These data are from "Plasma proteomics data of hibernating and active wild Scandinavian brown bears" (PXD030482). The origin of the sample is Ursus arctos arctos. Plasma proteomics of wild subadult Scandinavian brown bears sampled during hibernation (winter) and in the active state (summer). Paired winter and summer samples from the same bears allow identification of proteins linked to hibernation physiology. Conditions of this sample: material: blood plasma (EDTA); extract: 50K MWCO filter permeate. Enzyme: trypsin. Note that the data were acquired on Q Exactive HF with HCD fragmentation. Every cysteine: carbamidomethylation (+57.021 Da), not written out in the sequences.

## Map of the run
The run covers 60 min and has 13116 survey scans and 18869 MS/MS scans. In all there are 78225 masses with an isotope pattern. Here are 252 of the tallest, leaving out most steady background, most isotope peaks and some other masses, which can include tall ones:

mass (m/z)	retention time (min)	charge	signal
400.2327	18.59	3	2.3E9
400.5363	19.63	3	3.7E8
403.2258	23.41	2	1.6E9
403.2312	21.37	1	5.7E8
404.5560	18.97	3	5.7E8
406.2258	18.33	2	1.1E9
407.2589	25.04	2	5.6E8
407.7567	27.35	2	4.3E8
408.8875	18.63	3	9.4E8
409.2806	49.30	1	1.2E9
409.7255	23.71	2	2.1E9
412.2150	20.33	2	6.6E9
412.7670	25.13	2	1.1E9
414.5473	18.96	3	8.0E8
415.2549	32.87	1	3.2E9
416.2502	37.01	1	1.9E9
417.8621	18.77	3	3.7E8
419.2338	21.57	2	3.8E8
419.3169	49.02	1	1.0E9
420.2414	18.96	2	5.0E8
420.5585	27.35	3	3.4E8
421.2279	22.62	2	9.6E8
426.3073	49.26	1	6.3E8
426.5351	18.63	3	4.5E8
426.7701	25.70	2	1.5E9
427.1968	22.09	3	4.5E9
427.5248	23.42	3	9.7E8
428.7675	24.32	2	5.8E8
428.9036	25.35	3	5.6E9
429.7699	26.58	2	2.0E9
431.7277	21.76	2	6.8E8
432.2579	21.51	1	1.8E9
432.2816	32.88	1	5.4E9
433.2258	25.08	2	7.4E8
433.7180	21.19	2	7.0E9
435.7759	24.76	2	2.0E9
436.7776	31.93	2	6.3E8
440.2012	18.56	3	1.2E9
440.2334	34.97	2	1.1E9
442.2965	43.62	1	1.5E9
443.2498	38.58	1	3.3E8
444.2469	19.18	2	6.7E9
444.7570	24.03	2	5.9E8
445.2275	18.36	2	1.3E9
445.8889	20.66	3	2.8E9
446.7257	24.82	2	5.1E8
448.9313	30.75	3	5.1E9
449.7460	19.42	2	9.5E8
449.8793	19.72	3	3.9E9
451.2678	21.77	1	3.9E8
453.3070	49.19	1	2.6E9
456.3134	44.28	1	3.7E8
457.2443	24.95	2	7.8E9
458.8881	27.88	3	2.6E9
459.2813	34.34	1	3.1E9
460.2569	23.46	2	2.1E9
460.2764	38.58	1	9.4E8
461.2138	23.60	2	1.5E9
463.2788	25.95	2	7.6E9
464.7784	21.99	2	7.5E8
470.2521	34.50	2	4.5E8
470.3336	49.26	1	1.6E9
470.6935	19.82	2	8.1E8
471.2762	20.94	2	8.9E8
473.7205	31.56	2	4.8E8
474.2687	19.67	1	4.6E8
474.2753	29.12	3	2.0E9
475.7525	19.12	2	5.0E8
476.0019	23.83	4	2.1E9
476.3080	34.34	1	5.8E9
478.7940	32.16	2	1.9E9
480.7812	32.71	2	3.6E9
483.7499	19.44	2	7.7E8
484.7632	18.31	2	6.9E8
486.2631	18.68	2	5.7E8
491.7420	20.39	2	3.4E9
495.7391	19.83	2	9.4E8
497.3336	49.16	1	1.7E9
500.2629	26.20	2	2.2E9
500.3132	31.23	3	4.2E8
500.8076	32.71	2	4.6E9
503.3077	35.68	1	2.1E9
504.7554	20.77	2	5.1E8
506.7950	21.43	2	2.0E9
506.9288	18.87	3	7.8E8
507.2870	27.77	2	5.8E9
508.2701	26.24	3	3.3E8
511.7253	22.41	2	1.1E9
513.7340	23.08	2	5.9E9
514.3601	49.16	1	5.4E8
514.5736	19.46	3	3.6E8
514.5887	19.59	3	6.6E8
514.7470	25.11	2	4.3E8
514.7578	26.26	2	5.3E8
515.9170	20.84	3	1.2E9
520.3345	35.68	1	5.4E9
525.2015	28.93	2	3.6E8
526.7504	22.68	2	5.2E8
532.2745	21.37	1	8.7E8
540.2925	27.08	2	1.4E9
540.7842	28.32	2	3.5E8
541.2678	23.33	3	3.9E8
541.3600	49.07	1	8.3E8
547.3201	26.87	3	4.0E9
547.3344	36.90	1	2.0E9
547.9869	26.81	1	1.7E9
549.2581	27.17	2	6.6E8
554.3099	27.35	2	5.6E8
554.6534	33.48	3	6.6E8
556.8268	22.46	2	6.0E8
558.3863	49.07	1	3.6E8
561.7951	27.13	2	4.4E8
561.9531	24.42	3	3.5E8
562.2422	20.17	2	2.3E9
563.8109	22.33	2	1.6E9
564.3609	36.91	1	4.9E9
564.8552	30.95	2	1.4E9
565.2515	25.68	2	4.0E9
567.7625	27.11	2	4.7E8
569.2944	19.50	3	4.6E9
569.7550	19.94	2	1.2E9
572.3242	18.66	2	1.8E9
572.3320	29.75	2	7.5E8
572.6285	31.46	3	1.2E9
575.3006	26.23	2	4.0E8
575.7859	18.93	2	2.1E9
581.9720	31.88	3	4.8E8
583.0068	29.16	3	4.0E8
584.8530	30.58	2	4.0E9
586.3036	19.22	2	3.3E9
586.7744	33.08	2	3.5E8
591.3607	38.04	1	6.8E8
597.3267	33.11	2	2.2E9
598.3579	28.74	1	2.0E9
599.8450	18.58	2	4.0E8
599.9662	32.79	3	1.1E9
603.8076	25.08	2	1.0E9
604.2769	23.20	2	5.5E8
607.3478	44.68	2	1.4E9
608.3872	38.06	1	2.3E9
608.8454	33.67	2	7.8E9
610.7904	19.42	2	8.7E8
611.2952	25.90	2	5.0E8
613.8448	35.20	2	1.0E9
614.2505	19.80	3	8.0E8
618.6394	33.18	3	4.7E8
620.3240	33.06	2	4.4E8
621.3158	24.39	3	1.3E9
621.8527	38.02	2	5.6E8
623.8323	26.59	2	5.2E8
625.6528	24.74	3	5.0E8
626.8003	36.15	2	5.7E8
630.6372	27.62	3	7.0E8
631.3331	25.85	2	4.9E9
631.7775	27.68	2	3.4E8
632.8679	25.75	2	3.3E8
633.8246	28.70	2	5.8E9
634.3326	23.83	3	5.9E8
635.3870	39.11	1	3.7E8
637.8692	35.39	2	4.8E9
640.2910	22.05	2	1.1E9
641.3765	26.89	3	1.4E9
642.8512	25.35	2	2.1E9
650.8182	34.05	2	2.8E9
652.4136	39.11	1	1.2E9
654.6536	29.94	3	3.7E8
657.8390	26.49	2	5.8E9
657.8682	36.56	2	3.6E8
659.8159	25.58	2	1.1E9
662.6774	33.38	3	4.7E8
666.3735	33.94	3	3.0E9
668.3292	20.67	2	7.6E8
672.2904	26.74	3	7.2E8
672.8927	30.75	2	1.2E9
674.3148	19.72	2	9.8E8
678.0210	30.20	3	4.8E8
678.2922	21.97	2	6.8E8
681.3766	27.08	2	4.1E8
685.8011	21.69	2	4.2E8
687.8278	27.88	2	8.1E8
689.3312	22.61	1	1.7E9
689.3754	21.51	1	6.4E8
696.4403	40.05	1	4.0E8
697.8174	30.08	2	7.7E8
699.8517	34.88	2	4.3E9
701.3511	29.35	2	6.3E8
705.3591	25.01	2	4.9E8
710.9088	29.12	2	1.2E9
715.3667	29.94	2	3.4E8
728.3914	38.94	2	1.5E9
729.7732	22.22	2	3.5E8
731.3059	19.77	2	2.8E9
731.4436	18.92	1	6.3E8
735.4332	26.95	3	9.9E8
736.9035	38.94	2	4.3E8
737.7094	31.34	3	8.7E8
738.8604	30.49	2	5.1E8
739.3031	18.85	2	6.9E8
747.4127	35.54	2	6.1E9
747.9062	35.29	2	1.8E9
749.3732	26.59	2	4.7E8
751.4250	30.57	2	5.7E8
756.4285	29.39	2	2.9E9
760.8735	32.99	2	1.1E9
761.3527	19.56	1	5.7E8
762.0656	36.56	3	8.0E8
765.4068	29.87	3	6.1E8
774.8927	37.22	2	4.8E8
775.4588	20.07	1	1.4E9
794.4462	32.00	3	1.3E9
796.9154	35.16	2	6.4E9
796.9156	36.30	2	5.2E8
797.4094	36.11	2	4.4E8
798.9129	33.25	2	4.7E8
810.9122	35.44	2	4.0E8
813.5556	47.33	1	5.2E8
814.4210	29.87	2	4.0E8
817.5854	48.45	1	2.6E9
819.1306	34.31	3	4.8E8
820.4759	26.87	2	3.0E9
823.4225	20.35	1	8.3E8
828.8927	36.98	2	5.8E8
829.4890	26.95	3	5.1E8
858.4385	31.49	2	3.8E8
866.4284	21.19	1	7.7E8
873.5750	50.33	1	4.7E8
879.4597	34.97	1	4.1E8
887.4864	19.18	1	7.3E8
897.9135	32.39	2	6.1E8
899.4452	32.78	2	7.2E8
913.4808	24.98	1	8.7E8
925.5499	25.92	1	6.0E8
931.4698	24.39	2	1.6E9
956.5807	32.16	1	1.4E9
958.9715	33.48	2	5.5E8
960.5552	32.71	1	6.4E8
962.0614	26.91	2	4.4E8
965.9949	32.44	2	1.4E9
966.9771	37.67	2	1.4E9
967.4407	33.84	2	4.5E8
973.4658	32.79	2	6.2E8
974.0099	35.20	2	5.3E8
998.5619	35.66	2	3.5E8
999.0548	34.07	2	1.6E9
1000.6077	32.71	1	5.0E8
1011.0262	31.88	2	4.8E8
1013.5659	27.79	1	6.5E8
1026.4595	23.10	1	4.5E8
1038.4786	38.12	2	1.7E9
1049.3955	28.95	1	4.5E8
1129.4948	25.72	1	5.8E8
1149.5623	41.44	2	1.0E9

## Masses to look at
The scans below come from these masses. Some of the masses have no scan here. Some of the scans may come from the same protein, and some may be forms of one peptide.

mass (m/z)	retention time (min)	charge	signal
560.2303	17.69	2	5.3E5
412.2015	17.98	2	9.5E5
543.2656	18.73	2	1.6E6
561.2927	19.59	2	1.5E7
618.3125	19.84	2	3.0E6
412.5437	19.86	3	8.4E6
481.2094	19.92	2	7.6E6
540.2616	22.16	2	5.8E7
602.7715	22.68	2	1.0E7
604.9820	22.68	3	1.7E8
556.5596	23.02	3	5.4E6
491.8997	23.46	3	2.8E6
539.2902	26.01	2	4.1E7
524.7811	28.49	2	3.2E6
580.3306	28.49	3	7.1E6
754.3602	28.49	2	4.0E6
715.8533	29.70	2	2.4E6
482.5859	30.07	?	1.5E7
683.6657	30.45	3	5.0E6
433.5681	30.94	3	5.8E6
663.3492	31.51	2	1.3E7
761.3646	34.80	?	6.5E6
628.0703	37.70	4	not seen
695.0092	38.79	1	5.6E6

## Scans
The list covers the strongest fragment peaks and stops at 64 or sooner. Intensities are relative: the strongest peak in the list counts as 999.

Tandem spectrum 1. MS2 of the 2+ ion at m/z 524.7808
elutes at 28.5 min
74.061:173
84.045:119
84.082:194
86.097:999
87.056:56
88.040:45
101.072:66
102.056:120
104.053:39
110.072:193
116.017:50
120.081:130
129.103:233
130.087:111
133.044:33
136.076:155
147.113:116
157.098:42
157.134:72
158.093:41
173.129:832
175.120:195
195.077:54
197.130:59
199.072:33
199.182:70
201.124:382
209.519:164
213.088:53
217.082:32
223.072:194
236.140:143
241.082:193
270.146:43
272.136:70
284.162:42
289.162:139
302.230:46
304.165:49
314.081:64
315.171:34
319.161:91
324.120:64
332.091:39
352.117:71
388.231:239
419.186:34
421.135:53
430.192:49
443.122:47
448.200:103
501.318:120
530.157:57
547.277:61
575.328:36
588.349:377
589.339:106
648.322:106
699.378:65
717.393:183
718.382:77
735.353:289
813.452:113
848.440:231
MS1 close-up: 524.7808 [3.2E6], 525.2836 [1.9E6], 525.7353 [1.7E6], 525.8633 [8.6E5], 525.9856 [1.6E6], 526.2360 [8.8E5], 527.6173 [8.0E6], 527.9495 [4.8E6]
Labelled peaks:
* 74.061 = imm. T
* 84.045 = imm. E-18
* 84.082 = imm. K-17
* 86.097 = imm. L/I
* 88.040 = imm. D
* 102.056 = imm. E
* 129.103 = y(1)-18
* 130.087 = y(1)-17
* 147.113 = y(1)
* 173.129 = a(2)
* 201.124 = b(2)
* 319.161 = y(3)
* 430.192 = y(4)-18
* 448.200 = y(4)
* 547.277 = y(5)
* 648.322 = y(6)
* 735.353 = y(7)
* 848.440 = y(8)
Proposed peptide: SLLSTVEGDK
Match probability: 99%
Next best: none in contention

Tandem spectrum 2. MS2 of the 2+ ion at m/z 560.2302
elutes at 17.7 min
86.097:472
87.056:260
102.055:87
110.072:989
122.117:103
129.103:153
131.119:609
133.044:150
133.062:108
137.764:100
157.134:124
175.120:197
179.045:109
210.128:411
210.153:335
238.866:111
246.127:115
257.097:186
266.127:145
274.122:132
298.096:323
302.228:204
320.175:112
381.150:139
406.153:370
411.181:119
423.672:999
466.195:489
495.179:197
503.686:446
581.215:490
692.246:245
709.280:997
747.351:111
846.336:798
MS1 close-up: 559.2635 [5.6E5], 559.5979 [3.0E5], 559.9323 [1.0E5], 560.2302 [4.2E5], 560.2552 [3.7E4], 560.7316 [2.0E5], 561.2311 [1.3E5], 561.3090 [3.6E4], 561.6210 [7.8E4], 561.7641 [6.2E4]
Labelled peaks:
* 86.097 = imm. L/I
* 110.072 = imm. H
* 133.044 = imm. C(cam)
* 175.120 = y(1)
* 246.127 = a(2)
* 266.127 = int HQ
* 274.122 = b(2)
* 298.096 = int CH
* 381.150 = int HQD
* 411.181 = b(3)
* 423.672 = y(6)^2+
* 466.195 = y(3)
* 495.179 = y(7)-17^2+
* 503.686 = y(7)^2+
* 581.215 = y(4)
* 692.246 = y(5)-17
* 709.280 = y(5)
* 846.336 = y(6)
Proposed peptide: LCHQDMCR
Match probability: 99%
Next best: none in contention

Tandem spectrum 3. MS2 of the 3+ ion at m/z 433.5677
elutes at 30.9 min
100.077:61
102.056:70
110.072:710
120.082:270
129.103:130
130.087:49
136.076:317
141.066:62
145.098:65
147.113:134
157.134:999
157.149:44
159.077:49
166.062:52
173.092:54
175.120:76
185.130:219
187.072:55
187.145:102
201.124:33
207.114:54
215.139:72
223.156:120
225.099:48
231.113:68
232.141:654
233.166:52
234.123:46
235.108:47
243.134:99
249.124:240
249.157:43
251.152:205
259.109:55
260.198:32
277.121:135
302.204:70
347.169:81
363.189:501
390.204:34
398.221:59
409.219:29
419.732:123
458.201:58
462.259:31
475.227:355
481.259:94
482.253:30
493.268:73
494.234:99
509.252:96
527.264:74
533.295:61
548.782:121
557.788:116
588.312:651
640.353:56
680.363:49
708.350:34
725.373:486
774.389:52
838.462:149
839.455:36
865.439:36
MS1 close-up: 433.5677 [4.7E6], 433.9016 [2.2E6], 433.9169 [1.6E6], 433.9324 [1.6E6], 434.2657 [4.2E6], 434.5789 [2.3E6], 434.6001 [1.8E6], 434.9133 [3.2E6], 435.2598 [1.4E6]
Labelled peaks:
* 102.056 = imm. E
* 110.072 = imm. H
* 120.082 = imm. F
* 157.134 = a(2)
* 175.120 = y(1)
* 185.130 = b(2)
* 215.139 = int LE-28
* 223.156 = int LH-28
* 232.141 = y(2)
* 243.134 = int LE
* 249.124 = int EF-28
* 251.152 = int LH
* 259.109 = int EF-18
* 277.121 = int EF
* 347.169 = y(3)
* 363.189 = y(6)^2+
* 390.204 = int LEF
* 398.221 = int FLH
* 419.732 = y(7)^2+
* 458.201 = y(4)-17
* 475.227 = y(4)
* 493.268 = y(8)^2+
* 494.234 = int HLQD
* 527.264 = int EFLH
* 548.782 = y(9)-18^2+
* 557.788 = y(9)^2+
* 588.312 = y(5)
* 708.350 = y(6)-17
* 725.373 = y(6)
* 838.462 = y(7)
Proposed peptide: ALEFLHLQDGR
Match probability: 99%
Next best: none in contention

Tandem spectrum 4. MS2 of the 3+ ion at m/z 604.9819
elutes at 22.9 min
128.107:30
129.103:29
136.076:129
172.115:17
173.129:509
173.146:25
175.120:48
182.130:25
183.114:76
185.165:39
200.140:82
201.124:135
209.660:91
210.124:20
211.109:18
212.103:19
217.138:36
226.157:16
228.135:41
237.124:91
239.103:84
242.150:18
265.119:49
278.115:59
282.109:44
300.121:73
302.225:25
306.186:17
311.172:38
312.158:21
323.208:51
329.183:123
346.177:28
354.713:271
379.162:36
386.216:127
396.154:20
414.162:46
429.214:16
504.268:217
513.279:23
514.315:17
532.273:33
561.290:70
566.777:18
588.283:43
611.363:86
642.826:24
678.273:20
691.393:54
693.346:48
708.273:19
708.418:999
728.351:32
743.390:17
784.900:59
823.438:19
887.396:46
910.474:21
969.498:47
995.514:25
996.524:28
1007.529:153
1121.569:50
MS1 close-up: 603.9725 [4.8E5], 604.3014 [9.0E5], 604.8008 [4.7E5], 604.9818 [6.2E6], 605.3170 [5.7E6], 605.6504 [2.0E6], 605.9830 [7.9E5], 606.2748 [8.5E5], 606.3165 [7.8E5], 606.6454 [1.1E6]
Labelled peaks:
* 136.076 = imm. Y
* 173.129 = a(2)
* 175.120 = y(1)
* 183.114 = b(2)-18
* 200.140 = int QV-28
* 201.124 = b(2)
* 212.103 = int NP
* 226.157 = int PK
* 228.135 = int QV
* 237.124 = int TY-28
* 242.150 = int IQ
* 265.119 = int TY
* 278.115 = int YN
* 282.109 = int PSD-18
* 300.121 = int PSD
* 306.186 = y(5)^2+
* 311.172 = b(3)-18
* 312.158 = b(3)-17
* 323.208 = int PPK
* 329.183 = b(3)
* 354.713 = y(6)^2+
* 379.162 = int TYN
* 386.216 = y(3)
* 414.162 = int NPSD
* 504.268 = y(9)^2+
* 514.315 = y(4)
* 561.290 = y(10)^2+
* 611.363 = y(5)
* 642.826 = y(11)^2+
* 691.393 = y(6)-17
* 693.346 = y(12)^2+
* 708.418 = y(6)
* 823.438 = y(7)
* 910.474 = y(8)
* 1007.529 = y(9)
* 1121.569 = y(10)
Proposed peptide: SIQVTYNPSDPPKPNR
Match probability: 75%
Next best: none in contention

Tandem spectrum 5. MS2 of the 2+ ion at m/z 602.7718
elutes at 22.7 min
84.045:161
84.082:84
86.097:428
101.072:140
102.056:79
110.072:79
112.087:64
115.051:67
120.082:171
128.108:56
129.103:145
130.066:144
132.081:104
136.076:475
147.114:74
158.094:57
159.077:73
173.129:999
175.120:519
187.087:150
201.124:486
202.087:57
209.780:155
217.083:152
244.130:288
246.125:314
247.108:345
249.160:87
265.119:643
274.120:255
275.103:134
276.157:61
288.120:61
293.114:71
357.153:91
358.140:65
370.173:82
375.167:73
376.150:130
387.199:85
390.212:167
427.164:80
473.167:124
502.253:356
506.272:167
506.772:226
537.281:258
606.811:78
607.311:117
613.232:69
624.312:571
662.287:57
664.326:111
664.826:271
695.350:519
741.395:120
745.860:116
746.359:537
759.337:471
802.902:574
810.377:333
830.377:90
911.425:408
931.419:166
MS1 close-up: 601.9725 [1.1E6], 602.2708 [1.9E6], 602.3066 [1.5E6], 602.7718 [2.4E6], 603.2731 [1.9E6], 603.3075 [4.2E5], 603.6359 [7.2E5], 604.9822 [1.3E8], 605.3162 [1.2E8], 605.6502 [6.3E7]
Labelled peaks:
* 84.045 = imm. E-18
* 84.082 = imm. K-17
* 102.056 = imm. E
* 129.103 = y(1)-18
* 147.114 = y(1)
* 246.125 = a(2)
* 274.120 = b(2)
* 276.157 = y(2)
* 357.153 = b(3)-18
* 375.167 = b(3)
* 502.253 = y(4)
* 662.287 = y(5)
* 759.337 = y(6)
* 830.377 = y(7)
* 931.419 = y(8)
Proposed peptide: SWTAPCPEEK
Match probability: 90%
Next best: none in contention
Probably mixed in: EYTDASFTNR/2 at m/z 602.27, with y(1) 175.120, b(2) 293.114, y(3) 390.212, y(4) 537.281, y(5) 624.312, y(6) 695.350, y(7) 810.377, y(8) 911.425

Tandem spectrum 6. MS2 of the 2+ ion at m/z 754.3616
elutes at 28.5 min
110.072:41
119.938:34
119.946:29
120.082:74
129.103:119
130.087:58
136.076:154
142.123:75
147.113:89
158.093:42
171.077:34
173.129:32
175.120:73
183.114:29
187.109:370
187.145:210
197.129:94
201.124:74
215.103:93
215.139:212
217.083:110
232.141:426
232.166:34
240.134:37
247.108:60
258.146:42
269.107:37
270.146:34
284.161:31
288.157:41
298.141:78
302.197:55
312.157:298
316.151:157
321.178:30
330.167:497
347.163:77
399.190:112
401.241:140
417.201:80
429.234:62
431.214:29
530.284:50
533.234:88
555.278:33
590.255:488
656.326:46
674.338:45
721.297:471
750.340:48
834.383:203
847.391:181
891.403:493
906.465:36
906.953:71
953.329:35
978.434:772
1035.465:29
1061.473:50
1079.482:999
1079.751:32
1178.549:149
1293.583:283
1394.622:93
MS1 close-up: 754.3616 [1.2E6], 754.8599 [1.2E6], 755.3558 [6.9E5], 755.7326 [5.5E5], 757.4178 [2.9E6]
Labelled peaks:
* 158.093 = y(1)-17
* 173.129 = int VT-28
* 175.120 = y(1)
* 183.114 = int VT-18
* 187.109 = int DV-28
* 187.145 = a(2)
* 197.129 = b(2)-18
* 201.124 = int VT
* 215.103 = int DV
* 215.139 = b(2)
* 217.083 = int TD
* 232.141 = y(2)
* 240.134 = int SGL-18
* 258.146 = int SGL
* 270.146 = int VTS-18
* 288.157 = int VTS
* 298.141 = int TDV-18
* 312.157 = b(3)-18
* 316.151 = int TDV
* 330.167 = b(3)
* 401.241 = a(4)
* 417.201 = int TDVT
* 429.234 = b(4)
* 530.284 = b(5)
* 533.234 = y(5)
* 590.255 = y(6)
* 656.326 = b(7)-18
* 674.338 = b(7)
* 721.297 = y(7)
* 834.383 = y(8)
* 891.403 = y(9)
* 978.434 = y(10)
* 1061.473 = y(11)-18
* 1079.482 = y(11)
* 1178.549 = y(12)
* 1293.583 = y(13)
* 1394.622 = y(14)
Proposed peptide: ITDVTSGLMGGEDGR
Match probability: 99%
Next best: none in contention

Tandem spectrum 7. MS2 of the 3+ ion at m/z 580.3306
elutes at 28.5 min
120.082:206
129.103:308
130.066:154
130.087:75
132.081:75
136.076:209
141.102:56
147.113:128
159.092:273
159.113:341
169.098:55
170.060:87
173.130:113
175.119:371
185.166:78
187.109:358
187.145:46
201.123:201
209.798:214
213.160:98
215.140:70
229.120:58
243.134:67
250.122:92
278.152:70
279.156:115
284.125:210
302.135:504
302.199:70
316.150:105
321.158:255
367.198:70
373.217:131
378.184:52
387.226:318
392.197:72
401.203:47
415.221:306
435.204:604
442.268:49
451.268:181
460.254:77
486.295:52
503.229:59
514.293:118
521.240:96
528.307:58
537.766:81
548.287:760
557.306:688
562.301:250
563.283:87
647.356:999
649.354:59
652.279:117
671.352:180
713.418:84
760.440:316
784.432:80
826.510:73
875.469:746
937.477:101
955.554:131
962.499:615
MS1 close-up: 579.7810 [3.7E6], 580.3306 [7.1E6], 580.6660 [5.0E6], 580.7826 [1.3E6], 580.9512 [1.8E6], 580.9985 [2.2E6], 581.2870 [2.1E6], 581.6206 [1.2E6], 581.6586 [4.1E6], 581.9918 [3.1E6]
Labelled peaks:
* 175.119 = y(1)
* 279.156 = y(5)^2+
* 373.217 = y(3)
* 442.268 = b(4)
* 460.254 = y(4)
* 557.306 = y(5)
* 649.354 = y(12)^2+
* 671.352 = y(6)
* 713.418 = b(7)
* 784.432 = y(7)
* 826.510 = b(8)
* 955.554 = b(9)
Proposed peptide: IKEALTGLELNPSPTR
Match probability: 99%
Next best: none in contention

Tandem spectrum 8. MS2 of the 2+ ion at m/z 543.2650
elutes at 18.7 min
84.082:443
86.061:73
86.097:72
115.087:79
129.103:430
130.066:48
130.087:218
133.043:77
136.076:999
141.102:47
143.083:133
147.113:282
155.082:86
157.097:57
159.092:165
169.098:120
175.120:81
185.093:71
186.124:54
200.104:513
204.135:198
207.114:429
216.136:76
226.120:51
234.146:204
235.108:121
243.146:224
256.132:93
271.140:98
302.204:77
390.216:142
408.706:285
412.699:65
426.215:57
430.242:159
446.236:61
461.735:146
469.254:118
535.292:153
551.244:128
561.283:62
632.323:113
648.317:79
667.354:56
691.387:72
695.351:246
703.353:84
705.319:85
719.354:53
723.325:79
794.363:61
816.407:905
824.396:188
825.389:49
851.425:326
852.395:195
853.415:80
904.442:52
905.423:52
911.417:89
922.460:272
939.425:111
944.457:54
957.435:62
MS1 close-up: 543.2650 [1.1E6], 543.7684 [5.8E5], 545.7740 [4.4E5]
Labelled peaks:
* 84.082 = imm. K-17
* 129.103 = y(1)-18
* 130.087 = y(1)-17
* 133.043 = imm. C(cam)
* 136.076 = imm. Y
* 147.113 = y(1)
* 207.114 = a(2)
* 216.136 = y(2)-18
* 234.146 = y(2)
* 235.108 = b(2)
* 426.215 = y(7)^2+
* 461.735 = y(8)^2+
* 535.292 = y(5)
* 551.244 = b(4)
* 691.387 = y(6)
* 705.319 = b(6)
* 824.396 = a(7)
* 851.425 = y(7)
* 852.395 = b(7)
* 904.442 = y(8)-18
* 905.423 = y(8)-17
* 922.460 = y(8)
* 939.425 = b(8)
Proposed peptide: YACRPGFSK
Match probability: 99%
Next best: none in contention

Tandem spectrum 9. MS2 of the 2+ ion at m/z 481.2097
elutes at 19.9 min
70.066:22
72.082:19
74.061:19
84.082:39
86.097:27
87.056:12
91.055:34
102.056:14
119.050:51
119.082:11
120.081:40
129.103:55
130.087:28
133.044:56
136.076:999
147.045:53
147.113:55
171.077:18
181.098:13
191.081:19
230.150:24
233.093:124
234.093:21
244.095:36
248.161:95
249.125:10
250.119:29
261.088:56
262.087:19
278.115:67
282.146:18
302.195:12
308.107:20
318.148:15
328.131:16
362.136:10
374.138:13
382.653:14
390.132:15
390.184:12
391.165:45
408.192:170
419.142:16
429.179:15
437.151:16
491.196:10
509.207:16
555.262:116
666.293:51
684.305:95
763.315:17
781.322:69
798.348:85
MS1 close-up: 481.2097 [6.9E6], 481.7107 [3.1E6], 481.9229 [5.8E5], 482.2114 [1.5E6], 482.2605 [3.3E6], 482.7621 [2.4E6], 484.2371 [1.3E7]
Labelled peaks:
* 74.061 = imm. T
* 84.082 = imm. K-17
* 87.056 = imm. N
* 102.056 = imm. E
* 120.081 = imm. F
* 129.103 = y(1)-18
* 130.087 = y(1)-17
* 133.044 = imm. C(cam)
* 136.076 = imm. Y
* 147.113 = y(1)
* 230.150 = y(2)-18
* 234.093 = int CT-28
* 244.095 = int NE
* 248.161 = y(2)
* 250.119 = a(2)
* 261.088 = b(2)-17
* 262.087 = int CT
* 278.115 = b(2)
* 308.107 = int FC
* 390.132 = b(3)-17
* 390.184 = y(3)-18
* 391.165 = y(3)-17
* 408.192 = y(3)
* 419.142 = int EFC-18
* 437.151 = int EFC
* 555.262 = y(4)
* 666.293 = y(5)-18
* 684.305 = y(5)
* 781.322 = y(6)-17
* 798.348 = y(6)
Proposed peptide: YNEFCTK
Match probability: 99%
Next best: none in contention

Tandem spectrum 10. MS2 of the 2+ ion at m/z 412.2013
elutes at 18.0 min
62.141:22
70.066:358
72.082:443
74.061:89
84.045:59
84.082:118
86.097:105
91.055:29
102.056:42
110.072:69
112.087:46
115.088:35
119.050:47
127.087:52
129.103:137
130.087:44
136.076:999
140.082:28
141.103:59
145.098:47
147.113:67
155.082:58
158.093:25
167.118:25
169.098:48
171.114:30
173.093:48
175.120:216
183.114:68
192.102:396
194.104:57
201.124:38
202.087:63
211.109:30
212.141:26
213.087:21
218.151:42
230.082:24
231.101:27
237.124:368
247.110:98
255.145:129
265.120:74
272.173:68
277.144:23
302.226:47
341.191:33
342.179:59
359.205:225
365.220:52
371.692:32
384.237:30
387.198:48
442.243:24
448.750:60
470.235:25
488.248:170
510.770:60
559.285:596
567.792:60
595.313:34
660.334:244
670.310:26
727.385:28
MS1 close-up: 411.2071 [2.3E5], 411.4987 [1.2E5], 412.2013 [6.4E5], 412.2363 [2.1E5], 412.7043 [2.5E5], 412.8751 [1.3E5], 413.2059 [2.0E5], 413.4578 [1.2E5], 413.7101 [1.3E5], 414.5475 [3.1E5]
Labelled peaks:
* 70.066 = imm. P
* 74.061 = imm. T
* 84.045 = imm. E-18
* 102.056 = imm. E
* 112.087 = imm. R-17
* 136.076 = imm. Y
* 145.098 = int TA-28
* 155.082 = int TA-18
* 158.093 = y(1)-17
* 173.093 = int TA
* 175.120 = y(1)
* 237.124 = a(2)
* 247.110 = b(2)-18
* 255.145 = y(2)-17
* 265.120 = b(2)
* 272.173 = y(2)
* 341.191 = y(3)-18
* 342.179 = y(3)-17
* 359.205 = y(3)
* 470.235 = y(4)-18
* 488.248 = y(4)
* 559.285 = y(5)
* 660.334 = y(6)
Proposed peptide: YTAESPR
Match probability: 99%
Next best: none in contention

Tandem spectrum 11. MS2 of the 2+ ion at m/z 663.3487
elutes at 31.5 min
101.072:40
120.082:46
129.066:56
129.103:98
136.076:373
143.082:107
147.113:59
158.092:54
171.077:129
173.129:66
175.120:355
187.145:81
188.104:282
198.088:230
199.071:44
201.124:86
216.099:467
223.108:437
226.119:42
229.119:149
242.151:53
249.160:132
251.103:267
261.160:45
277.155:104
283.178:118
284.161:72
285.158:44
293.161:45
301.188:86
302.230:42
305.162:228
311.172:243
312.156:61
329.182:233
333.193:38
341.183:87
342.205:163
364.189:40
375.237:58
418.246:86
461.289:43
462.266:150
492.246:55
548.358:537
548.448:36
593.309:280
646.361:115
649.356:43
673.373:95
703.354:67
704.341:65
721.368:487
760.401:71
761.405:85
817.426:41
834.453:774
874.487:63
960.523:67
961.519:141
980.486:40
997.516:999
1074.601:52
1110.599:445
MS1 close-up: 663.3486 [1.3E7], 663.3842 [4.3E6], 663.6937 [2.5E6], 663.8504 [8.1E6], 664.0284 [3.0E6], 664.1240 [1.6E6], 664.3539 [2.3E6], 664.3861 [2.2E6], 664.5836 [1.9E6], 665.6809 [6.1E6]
Labelled peaks:
* 101.072 = imm. Q
* 129.103 = y(1)-18
* 136.076 = imm. Y
* 147.113 = y(1)
* 173.129 = int SL-28
* 188.104 = a(2)
* 198.088 = b(2)-18
* 199.071 = b(2)-17
* 201.124 = int SL
* 216.099 = b(2)
* 242.151 = int LQ
* 249.160 = int LY-28
* 277.155 = int LY
* 301.188 = a(3)
* 311.172 = b(3)-18
* 312.156 = b(3)-17
* 329.182 = b(3)
* 462.266 = y(4)
* 492.246 = b(4)
* 593.309 = y(5)
* 703.354 = y(6)-18
* 704.341 = y(6)-17
* 721.368 = y(6)
* 817.426 = y(7)-17
* 834.453 = y(7)
* 980.486 = y(8)-17
* 997.516 = y(8)
* 1110.599 = y(9)
Proposed peptide: NTLYLQMS[Formyl]SLK
Match probability: 45%
Next best: NTLYLQMSS[Formyl]LK (confidence 45%)
The site of the modification is ambiguous.

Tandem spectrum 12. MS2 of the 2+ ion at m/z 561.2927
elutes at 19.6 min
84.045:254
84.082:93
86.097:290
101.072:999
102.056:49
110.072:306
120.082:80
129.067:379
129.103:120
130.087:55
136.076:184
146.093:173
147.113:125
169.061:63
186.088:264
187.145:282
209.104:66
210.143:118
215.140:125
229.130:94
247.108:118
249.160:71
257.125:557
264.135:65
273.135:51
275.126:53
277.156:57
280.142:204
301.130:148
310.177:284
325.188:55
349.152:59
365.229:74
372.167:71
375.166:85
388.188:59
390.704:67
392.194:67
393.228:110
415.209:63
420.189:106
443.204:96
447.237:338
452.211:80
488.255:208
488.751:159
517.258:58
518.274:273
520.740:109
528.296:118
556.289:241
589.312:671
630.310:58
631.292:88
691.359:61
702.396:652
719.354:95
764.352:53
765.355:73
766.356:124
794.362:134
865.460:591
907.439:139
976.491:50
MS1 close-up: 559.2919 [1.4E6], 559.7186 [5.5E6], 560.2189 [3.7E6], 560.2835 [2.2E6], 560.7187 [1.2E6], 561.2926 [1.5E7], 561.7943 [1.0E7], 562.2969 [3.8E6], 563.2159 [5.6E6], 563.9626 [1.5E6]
Labelled peaks:
* 84.045 = imm. Q-17
* 84.082 = imm. K-17
* 86.097 = imm. L/I
* 101.072 = a(2)
* 110.072 = imm. H
* 129.067 = b(2)
* 129.103 = y(1)-18
* 130.087 = y(1)-17
* 136.076 = imm. Y
* 147.113 = y(1)
* 186.088 = int GQ
* 209.104 = int AH
* 229.130 = a(3)
* 249.160 = int YL-28
* 257.125 = b(3)
* 273.135 = int HY-28
* 277.156 = int YL
* 280.142 = int AAH
* 301.130 = int HY
* 310.177 = y(2)
* 349.152 = int GQY
* 372.167 = int AHY
* 392.194 = a(4)
* 393.228 = int LAAH
* 420.189 = b(4)
* 443.204 = int AAHY
* 447.237 = y(3)
* 488.751 = y(8)-17^2+
* 517.258 = y(9)-17^2+
* 518.274 = y(4)
* 589.312 = y(5)
* 702.396 = y(6)
* 865.460 = y(7)
* 976.491 = y(8)-17
Proposed peptide: AGQYLAAHYK
Match probability: 99%
Next best: none in contention

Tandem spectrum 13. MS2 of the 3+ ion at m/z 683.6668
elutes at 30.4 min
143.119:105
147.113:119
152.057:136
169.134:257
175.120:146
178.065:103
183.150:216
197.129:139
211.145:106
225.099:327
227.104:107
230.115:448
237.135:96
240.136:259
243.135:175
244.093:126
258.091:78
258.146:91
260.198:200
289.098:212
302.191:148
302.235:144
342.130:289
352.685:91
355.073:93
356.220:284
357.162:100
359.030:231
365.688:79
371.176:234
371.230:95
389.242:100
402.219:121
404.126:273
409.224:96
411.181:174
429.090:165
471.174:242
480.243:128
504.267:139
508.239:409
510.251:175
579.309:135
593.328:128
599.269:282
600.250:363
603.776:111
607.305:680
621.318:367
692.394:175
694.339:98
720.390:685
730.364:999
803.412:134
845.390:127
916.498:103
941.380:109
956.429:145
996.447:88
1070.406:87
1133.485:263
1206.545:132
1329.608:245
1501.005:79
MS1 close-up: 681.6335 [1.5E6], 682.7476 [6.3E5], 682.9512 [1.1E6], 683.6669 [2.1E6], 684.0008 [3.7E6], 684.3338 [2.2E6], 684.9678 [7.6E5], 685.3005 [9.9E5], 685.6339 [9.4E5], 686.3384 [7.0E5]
Labelled peaks:
* 183.150 = a(2)
* 211.145 = b(2)
* 260.198 = y(2)
* 342.130 = int DPE
* 357.162 = int PVC
* 365.688 = y(6)^2+
* 371.176 = b(3)
* 371.230 = y(3)-18
* 389.242 = y(3)
* 404.126 = int CQD
* 409.224 = b(7)^2+
* 411.181 = int CLH
* 471.174 = int PEDE
* 504.267 = y(4)
* 508.239 = int PCLH
* 510.251 = int CLHV
* 593.328 = a(5)
* 599.269 = int PEDEK
* 600.250 = int PVCQD
* 607.305 = int PCLHV
* 621.318 = b(5)
* 692.394 = a(6)
* 720.390 = b(6)
* 730.364 = y(6)
* 845.390 = y(7)
* 956.429 = y(8)-17
* 1133.485 = y(9)
* 1329.608 = y(11)
Proposed peptide: LPCLHVPVCQDPEDEKL
Match probability: 99%
Next best: none in contention

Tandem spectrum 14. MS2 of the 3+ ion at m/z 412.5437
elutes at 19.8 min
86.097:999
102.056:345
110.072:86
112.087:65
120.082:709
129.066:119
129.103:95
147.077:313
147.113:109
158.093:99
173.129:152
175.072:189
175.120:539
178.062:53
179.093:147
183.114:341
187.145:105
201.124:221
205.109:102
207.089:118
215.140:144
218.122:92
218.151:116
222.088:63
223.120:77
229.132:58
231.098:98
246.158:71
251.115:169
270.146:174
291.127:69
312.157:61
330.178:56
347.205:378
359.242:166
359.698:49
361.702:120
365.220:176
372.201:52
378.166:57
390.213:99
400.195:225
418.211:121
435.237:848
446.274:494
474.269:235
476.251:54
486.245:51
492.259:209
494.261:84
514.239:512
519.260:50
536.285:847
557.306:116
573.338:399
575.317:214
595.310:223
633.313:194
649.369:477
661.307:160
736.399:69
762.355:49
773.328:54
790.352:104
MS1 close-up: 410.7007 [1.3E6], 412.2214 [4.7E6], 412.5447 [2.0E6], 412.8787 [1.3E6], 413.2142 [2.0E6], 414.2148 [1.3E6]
Labelled peaks:
* 102.056 = imm. E
* 112.087 = imm. R-17
* 120.082 = imm. F
* 158.093 = y(1)-17
* 175.120 = y(1)
* 229.132 = y(2)-17
* 246.158 = y(2)
* 330.178 = y(3)-17
* 347.205 = y(3)
* 372.201 = a(3)
* 400.195 = b(3)
* 446.274 = y(4)
* 486.245 = a(4)
* 514.239 = b(4)
* 557.306 = y(5)-18
* 575.317 = y(5)
* 633.313 = a(5)
* 661.307 = b(5)
* 762.355 = a(6)
* 773.328 = b(6)-17
* 790.352 = b(6)
Proposed peptide: RNENFEVTAR
Match probability: 99%
Next best: none in contention

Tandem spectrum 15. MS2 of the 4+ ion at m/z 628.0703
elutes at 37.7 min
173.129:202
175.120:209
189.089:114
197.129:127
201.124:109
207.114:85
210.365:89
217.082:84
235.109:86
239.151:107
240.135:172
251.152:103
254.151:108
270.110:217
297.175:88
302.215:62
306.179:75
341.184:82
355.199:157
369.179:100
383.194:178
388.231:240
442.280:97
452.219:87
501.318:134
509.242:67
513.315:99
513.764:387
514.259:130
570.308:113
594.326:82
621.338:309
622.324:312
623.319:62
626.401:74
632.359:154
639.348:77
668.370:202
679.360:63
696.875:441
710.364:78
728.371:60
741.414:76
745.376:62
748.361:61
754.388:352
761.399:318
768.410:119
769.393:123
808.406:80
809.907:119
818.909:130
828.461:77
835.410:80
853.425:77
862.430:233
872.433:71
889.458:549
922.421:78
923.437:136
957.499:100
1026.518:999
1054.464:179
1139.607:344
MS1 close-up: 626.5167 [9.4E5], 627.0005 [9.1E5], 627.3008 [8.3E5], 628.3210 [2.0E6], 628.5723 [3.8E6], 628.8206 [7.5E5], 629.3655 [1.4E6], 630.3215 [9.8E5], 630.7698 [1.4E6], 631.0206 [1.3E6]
Labelled peaks:
* 175.120 = y(1)
* 189.089 = int SE-28
* 197.129 = int PV
* 207.114 = int FS-28
* 217.082 = int SE
* 235.109 = int FS
* 239.151 = b(2)-18
* 240.135 = b(2)-17
* 251.152 = int IH
* 254.151 = int GPV
* 270.110 = int PDG
* 341.184 = int KPD
* 369.179 = int DGPV
* 383.194 = int PDGI
* 388.231 = y(4)
* 452.219 = b(4)-17
* 501.318 = y(5)
* 509.242 = b(5)-17
* 513.764 = y(9)^2+
* 570.308 = y(10)^2+
* 621.338 = b(6)-18
* 622.324 = b(6)-17
* 632.359 = y(6)
* 639.348 = b(6)
* 668.370 = y(12)^2+
* 696.875 = y(13)^2+
* 745.376 = y(14)-18^2+
* 754.388 = y(14)^2+
* 761.399 = y(7)
* 768.410 = b(7)-18
* 769.393 = b(7)-17
* 809.907 = y(15)-18^2+
* 818.909 = y(15)^2+
* 853.425 = y(16)-18^2+
* 862.430 = y(16)^2+
* 872.433 = y(8)-17
* 889.458 = y(8)
* 1026.518 = y(9)
* 1139.607 = y(10)
Proposed peptide: QKPDGIFSEDGPVIHQEMIGGVR
Match probability: 99%
Next best: none in contention

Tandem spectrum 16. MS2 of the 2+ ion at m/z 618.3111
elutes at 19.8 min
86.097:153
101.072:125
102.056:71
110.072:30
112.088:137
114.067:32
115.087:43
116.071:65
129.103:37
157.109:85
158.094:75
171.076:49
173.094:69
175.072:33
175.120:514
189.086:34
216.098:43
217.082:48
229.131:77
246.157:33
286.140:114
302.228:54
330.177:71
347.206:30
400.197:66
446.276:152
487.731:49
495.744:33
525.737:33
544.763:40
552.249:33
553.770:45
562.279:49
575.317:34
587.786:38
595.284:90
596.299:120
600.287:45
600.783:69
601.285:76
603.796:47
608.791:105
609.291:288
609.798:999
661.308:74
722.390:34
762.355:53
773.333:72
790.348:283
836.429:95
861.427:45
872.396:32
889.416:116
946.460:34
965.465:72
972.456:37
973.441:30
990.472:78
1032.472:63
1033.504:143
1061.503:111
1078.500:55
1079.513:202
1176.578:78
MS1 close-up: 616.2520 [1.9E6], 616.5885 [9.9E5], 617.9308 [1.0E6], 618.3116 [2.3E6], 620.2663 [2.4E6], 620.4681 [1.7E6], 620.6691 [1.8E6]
Same neutral mass as scan 14, in a different charge state and at about the same time. Shared peaks include that scan's b(3), b(5), b(6), y(1), y(2), y(3), y(4) and y(5).
Labelled peaks:
* 102.056 = imm. E
* 112.088 = imm. R-17
* 157.109 = y(1)-18
* 158.094 = y(1)-17
* 173.094 = int TA
* 175.120 = y(1)
* 229.131 = y(2)-17
* 246.157 = y(2)
* 330.177 = y(3)-17
* 347.206 = y(3)
* 400.197 = b(3)
* 446.276 = y(4)
* 495.744 = b(8)^2+
* 575.317 = y(5)
* 609.798 = precursor-17^2+
* 661.308 = b(5)
* 722.390 = y(6)
* 762.355 = a(6)
* 773.333 = b(6)-17
* 790.348 = b(6)
* 836.429 = y(7)
* 861.427 = a(7)
* 872.396 = b(7)-17
* 889.416 = b(7)
* 965.465 = y(8)
* 972.456 = b(8)-18
* 973.441 = b(8)-17
* 990.472 = b(8)
* 1033.504 = a(9)
* 1061.503 = b(9)
* 1079.513 = y(9)
Proposed peptide: RNENFEVTAR
Match probability: 99%
Next best: none in contention

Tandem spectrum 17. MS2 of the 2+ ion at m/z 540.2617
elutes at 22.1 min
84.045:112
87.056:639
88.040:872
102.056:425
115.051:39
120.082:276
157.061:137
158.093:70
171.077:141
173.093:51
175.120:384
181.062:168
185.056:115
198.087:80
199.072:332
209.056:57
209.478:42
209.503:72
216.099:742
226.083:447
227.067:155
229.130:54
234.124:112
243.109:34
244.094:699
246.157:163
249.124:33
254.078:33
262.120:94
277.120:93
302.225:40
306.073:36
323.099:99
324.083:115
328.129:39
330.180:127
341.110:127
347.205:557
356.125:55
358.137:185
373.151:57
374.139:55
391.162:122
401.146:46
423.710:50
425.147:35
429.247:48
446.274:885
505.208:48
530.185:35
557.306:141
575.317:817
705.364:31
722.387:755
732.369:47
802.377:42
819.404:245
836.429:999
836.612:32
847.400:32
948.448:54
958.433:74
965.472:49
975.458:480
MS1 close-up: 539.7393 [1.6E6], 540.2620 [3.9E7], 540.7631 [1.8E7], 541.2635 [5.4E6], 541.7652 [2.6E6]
Compared with scan 16, this peptide measures about 156.10 Da lighter. The peaks in common include scan 16's y(1), y(2), y(3), y(4), y(5), y(6), y(7) and y(8). Shifted by that mass: that scan's b(3) to 244.094 (b(2) here), b(5) to 505.208 (b(4) here).
Labelled peaks:
* 84.045 = imm. E-18
* 87.056 = a(1)
* 102.056 = imm. E
* 120.082 = imm. F
* 158.093 = y(1)-17
* 173.093 = int TA
* 175.120 = y(1)
* 216.099 = a(2)
* 226.083 = b(2)-18
* 227.067 = b(2)-17
* 229.130 = y(2)-17
* 234.124 = int NF-28
* 244.094 = b(2)
* 246.157 = y(2)
* 249.124 = int FE-28
* 262.120 = int NF
* 277.120 = int FE
* 330.180 = y(3)-17
* 341.110 = b(3)-17
* 347.205 = y(3)
* 358.137 = b(3)
* 373.151 = int ENF-18
* 391.162 = int ENF
* 429.247 = y(4)-17
* 446.274 = y(4)
* 505.208 = b(4)
* 557.306 = y(5)-18
* 575.317 = y(5)
* 705.364 = y(6)-17
* 722.387 = y(6)
* 819.404 = y(7)-17
* 836.429 = y(7)
* 948.448 = y(8)-17
* 965.472 = y(8)
Proposed peptide: NENFEVTAR
Match probability: 99%
Next best: none in contention

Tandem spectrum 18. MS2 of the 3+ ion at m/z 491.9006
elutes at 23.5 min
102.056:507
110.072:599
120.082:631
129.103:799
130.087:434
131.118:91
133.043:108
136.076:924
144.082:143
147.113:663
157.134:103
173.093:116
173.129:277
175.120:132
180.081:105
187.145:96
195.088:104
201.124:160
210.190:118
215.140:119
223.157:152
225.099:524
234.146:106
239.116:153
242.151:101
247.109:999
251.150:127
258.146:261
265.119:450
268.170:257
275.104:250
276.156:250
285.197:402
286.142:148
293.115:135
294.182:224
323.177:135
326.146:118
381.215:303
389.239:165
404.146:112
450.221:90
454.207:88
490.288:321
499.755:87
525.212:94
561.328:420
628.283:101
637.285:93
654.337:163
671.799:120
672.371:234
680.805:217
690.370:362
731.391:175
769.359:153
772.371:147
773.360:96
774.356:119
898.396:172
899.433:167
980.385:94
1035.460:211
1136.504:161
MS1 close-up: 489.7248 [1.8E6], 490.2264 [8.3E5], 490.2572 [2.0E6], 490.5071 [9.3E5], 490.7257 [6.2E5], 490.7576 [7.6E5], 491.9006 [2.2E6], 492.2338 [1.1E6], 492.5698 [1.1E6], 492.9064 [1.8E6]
Labelled peaks:
* 102.056 = imm. E
* 110.072 = imm. H
* 120.082 = imm. F
* 129.103 = y(1)-18
* 130.087 = y(1)-17
* 133.043 = imm. C(cam)
* 147.113 = y(1)
* 173.129 = a(2)
* 201.124 = b(2)
* 294.182 = y(2)
* 326.146 = int SHT
* 381.215 = y(3)
* 454.207 = y(11)^3+
* 628.283 = y(10)-18^2+
* 637.285 = y(10)^2+
* 654.337 = y(5)
* 671.799 = y(11)-18^2+
* 680.805 = y(11)^2+
* 769.359 = y(6)
* 898.396 = y(7)
* 980.385 = b(8)
* 1035.460 = y(8)
* 1136.504 = y(9)
Proposed peptide: ISHTHEDCISFK
Match probability: 99%
Next best: none in contention

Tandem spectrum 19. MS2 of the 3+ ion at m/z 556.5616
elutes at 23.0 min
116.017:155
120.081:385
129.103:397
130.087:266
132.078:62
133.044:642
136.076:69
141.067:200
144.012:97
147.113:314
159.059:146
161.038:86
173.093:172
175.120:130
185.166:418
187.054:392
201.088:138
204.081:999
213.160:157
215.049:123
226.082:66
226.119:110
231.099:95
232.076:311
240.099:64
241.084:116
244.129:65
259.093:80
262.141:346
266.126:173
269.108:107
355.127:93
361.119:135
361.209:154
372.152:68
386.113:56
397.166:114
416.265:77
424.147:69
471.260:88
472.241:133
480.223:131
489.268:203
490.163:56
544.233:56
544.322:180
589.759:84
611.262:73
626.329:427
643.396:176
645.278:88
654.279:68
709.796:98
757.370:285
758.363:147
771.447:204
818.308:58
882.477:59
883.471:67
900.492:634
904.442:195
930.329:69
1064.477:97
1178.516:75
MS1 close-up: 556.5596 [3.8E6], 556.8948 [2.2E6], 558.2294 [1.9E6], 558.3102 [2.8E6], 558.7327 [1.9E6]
Labelled peaks:
* 120.081 = imm. F
* 129.103 = y(1)-18
* 130.087 = y(1)-17
* 133.044 = a(1)
* 147.113 = y(1)
* 173.093 = int AE-28
* 201.088 = int AE
* 204.081 = a(2)
* 231.099 = int EE-28
* 232.076 = b(2)
* 241.084 = int EE-18
* 244.129 = y(2)-18
* 259.093 = int EE
* 262.141 = y(2)
* 266.126 = int HQ
* 269.108 = int MH
* 361.119 = b(3)
* 361.209 = y(3)
* 397.166 = int MHQ
* 471.260 = y(4)-18
* 472.241 = y(4)-17
* 480.223 = int HQVD
* 489.268 = y(4)
* 490.163 = b(4)
* 544.233 = int FMHQ
* 589.759 = y(9)^2+
* 626.329 = y(5)
* 645.278 = y(10)-18^2+
* 654.279 = y(10)^2+
* 709.796 = y(11)-18^2+
* 757.370 = y(6)
* 904.442 = y(7)
* 1064.477 = y(8)
* 1178.516 = y(9)
Proposed peptide: CAEENCFMHQVDK
Match probability: 99%
Next best: none in contention
Probably mixed in: VIEQVQQIR/2 at m/z 556.83, with y(1) 175.120, b(2) 213.160, y(3) 416.265, y(4) 544.322, y(5) 643.396, y(6) 771.447, y(7) 900.492

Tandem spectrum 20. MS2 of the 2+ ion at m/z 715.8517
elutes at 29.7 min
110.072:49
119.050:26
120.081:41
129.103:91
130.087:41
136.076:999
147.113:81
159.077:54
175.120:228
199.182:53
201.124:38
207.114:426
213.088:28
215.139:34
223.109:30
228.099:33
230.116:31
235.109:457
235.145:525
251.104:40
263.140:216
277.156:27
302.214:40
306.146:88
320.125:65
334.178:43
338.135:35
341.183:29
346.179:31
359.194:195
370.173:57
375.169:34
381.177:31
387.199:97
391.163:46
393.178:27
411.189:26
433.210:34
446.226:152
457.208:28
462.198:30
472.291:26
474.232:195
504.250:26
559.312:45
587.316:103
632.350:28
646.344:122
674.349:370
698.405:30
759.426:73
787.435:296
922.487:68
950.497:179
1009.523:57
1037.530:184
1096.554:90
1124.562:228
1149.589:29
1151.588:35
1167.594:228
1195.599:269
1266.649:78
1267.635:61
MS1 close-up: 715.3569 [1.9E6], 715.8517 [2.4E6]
Labelled peaks: -
Proposed peptide: unidentified

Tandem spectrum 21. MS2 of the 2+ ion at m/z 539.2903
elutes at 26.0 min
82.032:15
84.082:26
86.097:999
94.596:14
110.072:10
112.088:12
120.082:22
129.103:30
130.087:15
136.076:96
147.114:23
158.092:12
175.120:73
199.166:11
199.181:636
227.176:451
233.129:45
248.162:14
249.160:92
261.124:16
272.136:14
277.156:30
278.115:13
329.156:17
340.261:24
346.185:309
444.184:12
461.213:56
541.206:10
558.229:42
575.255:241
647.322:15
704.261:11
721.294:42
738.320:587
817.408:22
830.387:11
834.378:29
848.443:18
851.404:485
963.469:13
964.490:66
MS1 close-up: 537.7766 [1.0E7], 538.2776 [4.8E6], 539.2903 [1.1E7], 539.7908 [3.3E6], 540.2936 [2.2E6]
Labelled peaks:
* 86.097 = imm. L/I
* 112.088 = imm. R-17
* 136.076 = imm. Y
* 158.092 = y(1)-17
* 175.120 = y(1)
* 199.181 = a(2)
* 227.176 = b(2)
* 249.160 = int IY-28
* 272.136 = y(2)-17
* 277.156 = int IY
* 278.115 = int YN
* 329.156 = y(3)-17
* 340.261 = b(3)
* 346.185 = y(3)
* 444.184 = y(4)-17
* 461.213 = y(4)
* 558.229 = y(5)-17
* 575.255 = y(5)
* 721.294 = y(6)-17
* 738.320 = y(6)
* 834.378 = y(7)-17
* 851.404 = y(7)
* 964.490 = y(8)
Proposed peptide: LLIYNDGNR
Match probability: 75%
Next best: none in contention

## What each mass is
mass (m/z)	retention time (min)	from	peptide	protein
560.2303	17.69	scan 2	LCHQDMCR	Complement C3 (A0A8M1FPW0)
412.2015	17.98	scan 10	YTAESPR	Complement component 4 binding protein alpha (A0A452S6A7)
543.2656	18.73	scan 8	YACRPGFSK	Complement component 4 binding protein alpha (A0A452S6A7)
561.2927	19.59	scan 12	AGQYLAAHYK	Complement C3 (A0A8M1FPW0)
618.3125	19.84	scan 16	RNENFEVTAR	Complement C3 (A0A8M1FPW0)
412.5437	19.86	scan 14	RNENFEVTAR	Complement C3 (A0A8M1FPW0)
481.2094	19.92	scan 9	YNEFCTK	Complement component 4 binding protein alpha (A0A452S6A7)
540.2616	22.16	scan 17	NENFEVTAR	Complement C3 (A0A8M1FPW0)
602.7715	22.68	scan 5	SWTAPCPEEK	GPLD1
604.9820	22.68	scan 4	SIQVTYNPSDPPKPNR (uncertain)	-
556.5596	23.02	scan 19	CAEENCFMHQVDK	Complement C3 (A0A8M1FPW0)
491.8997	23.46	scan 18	ISHTHEDCISFK	Complement C3 (A0A8M1FPW0)
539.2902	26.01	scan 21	LLIYNDGNR (uncertain)	-
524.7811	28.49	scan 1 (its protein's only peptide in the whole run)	SLLSTVEGDK	CA1 (rests on one peptide)
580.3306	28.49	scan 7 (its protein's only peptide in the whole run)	IKEALTGLELNPSPTR	RETNLB (rests on one peptide)
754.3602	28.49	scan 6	ITDVTSGLMGGEDGR	GPLD1
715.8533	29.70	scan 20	unknown	-
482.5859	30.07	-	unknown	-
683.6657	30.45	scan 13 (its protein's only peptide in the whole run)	LPCLHVPVCQDPEDEKL	CFP (rests on one peptide)
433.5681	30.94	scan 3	ALEFLHLQDGR	GPLD1
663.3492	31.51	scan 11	NTLYLQMS[Formyl]SLK (site uncertain)	-
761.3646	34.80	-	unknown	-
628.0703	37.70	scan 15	QKPDGIFSEDGPVIHQEMIGGVR	Complement C3 (A0A8M1FPW0)
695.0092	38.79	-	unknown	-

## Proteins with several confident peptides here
- Scans 2, 12, 14, 15, 16, 17, 18 and 19: 7 peptides of Complement C3 (C3, A0A8M1FPW0, Ursus maritimus). These scans cover residues 1113-1135, 1173-1182, 1327-1336, 1452-1463 and 1506-1526 of its 1663 residues.
- Scans 3, 5 and 6: 3 peptides of Phosphatidylinositol-glycan-specific phospholipase D (GPLD1, A0A8M1H189, Ursus maritimus). These scans cover residues 36-46, 743-757 and 777-786 of its 840 residues.
- Scans 8, 9 and 10: 3 peptides of Complement component 4 binding protein alpha (A0A452S6A7, Ursus americanus). These scans cover residues 84-92, 109-115 and 599-605 of its 605 residues.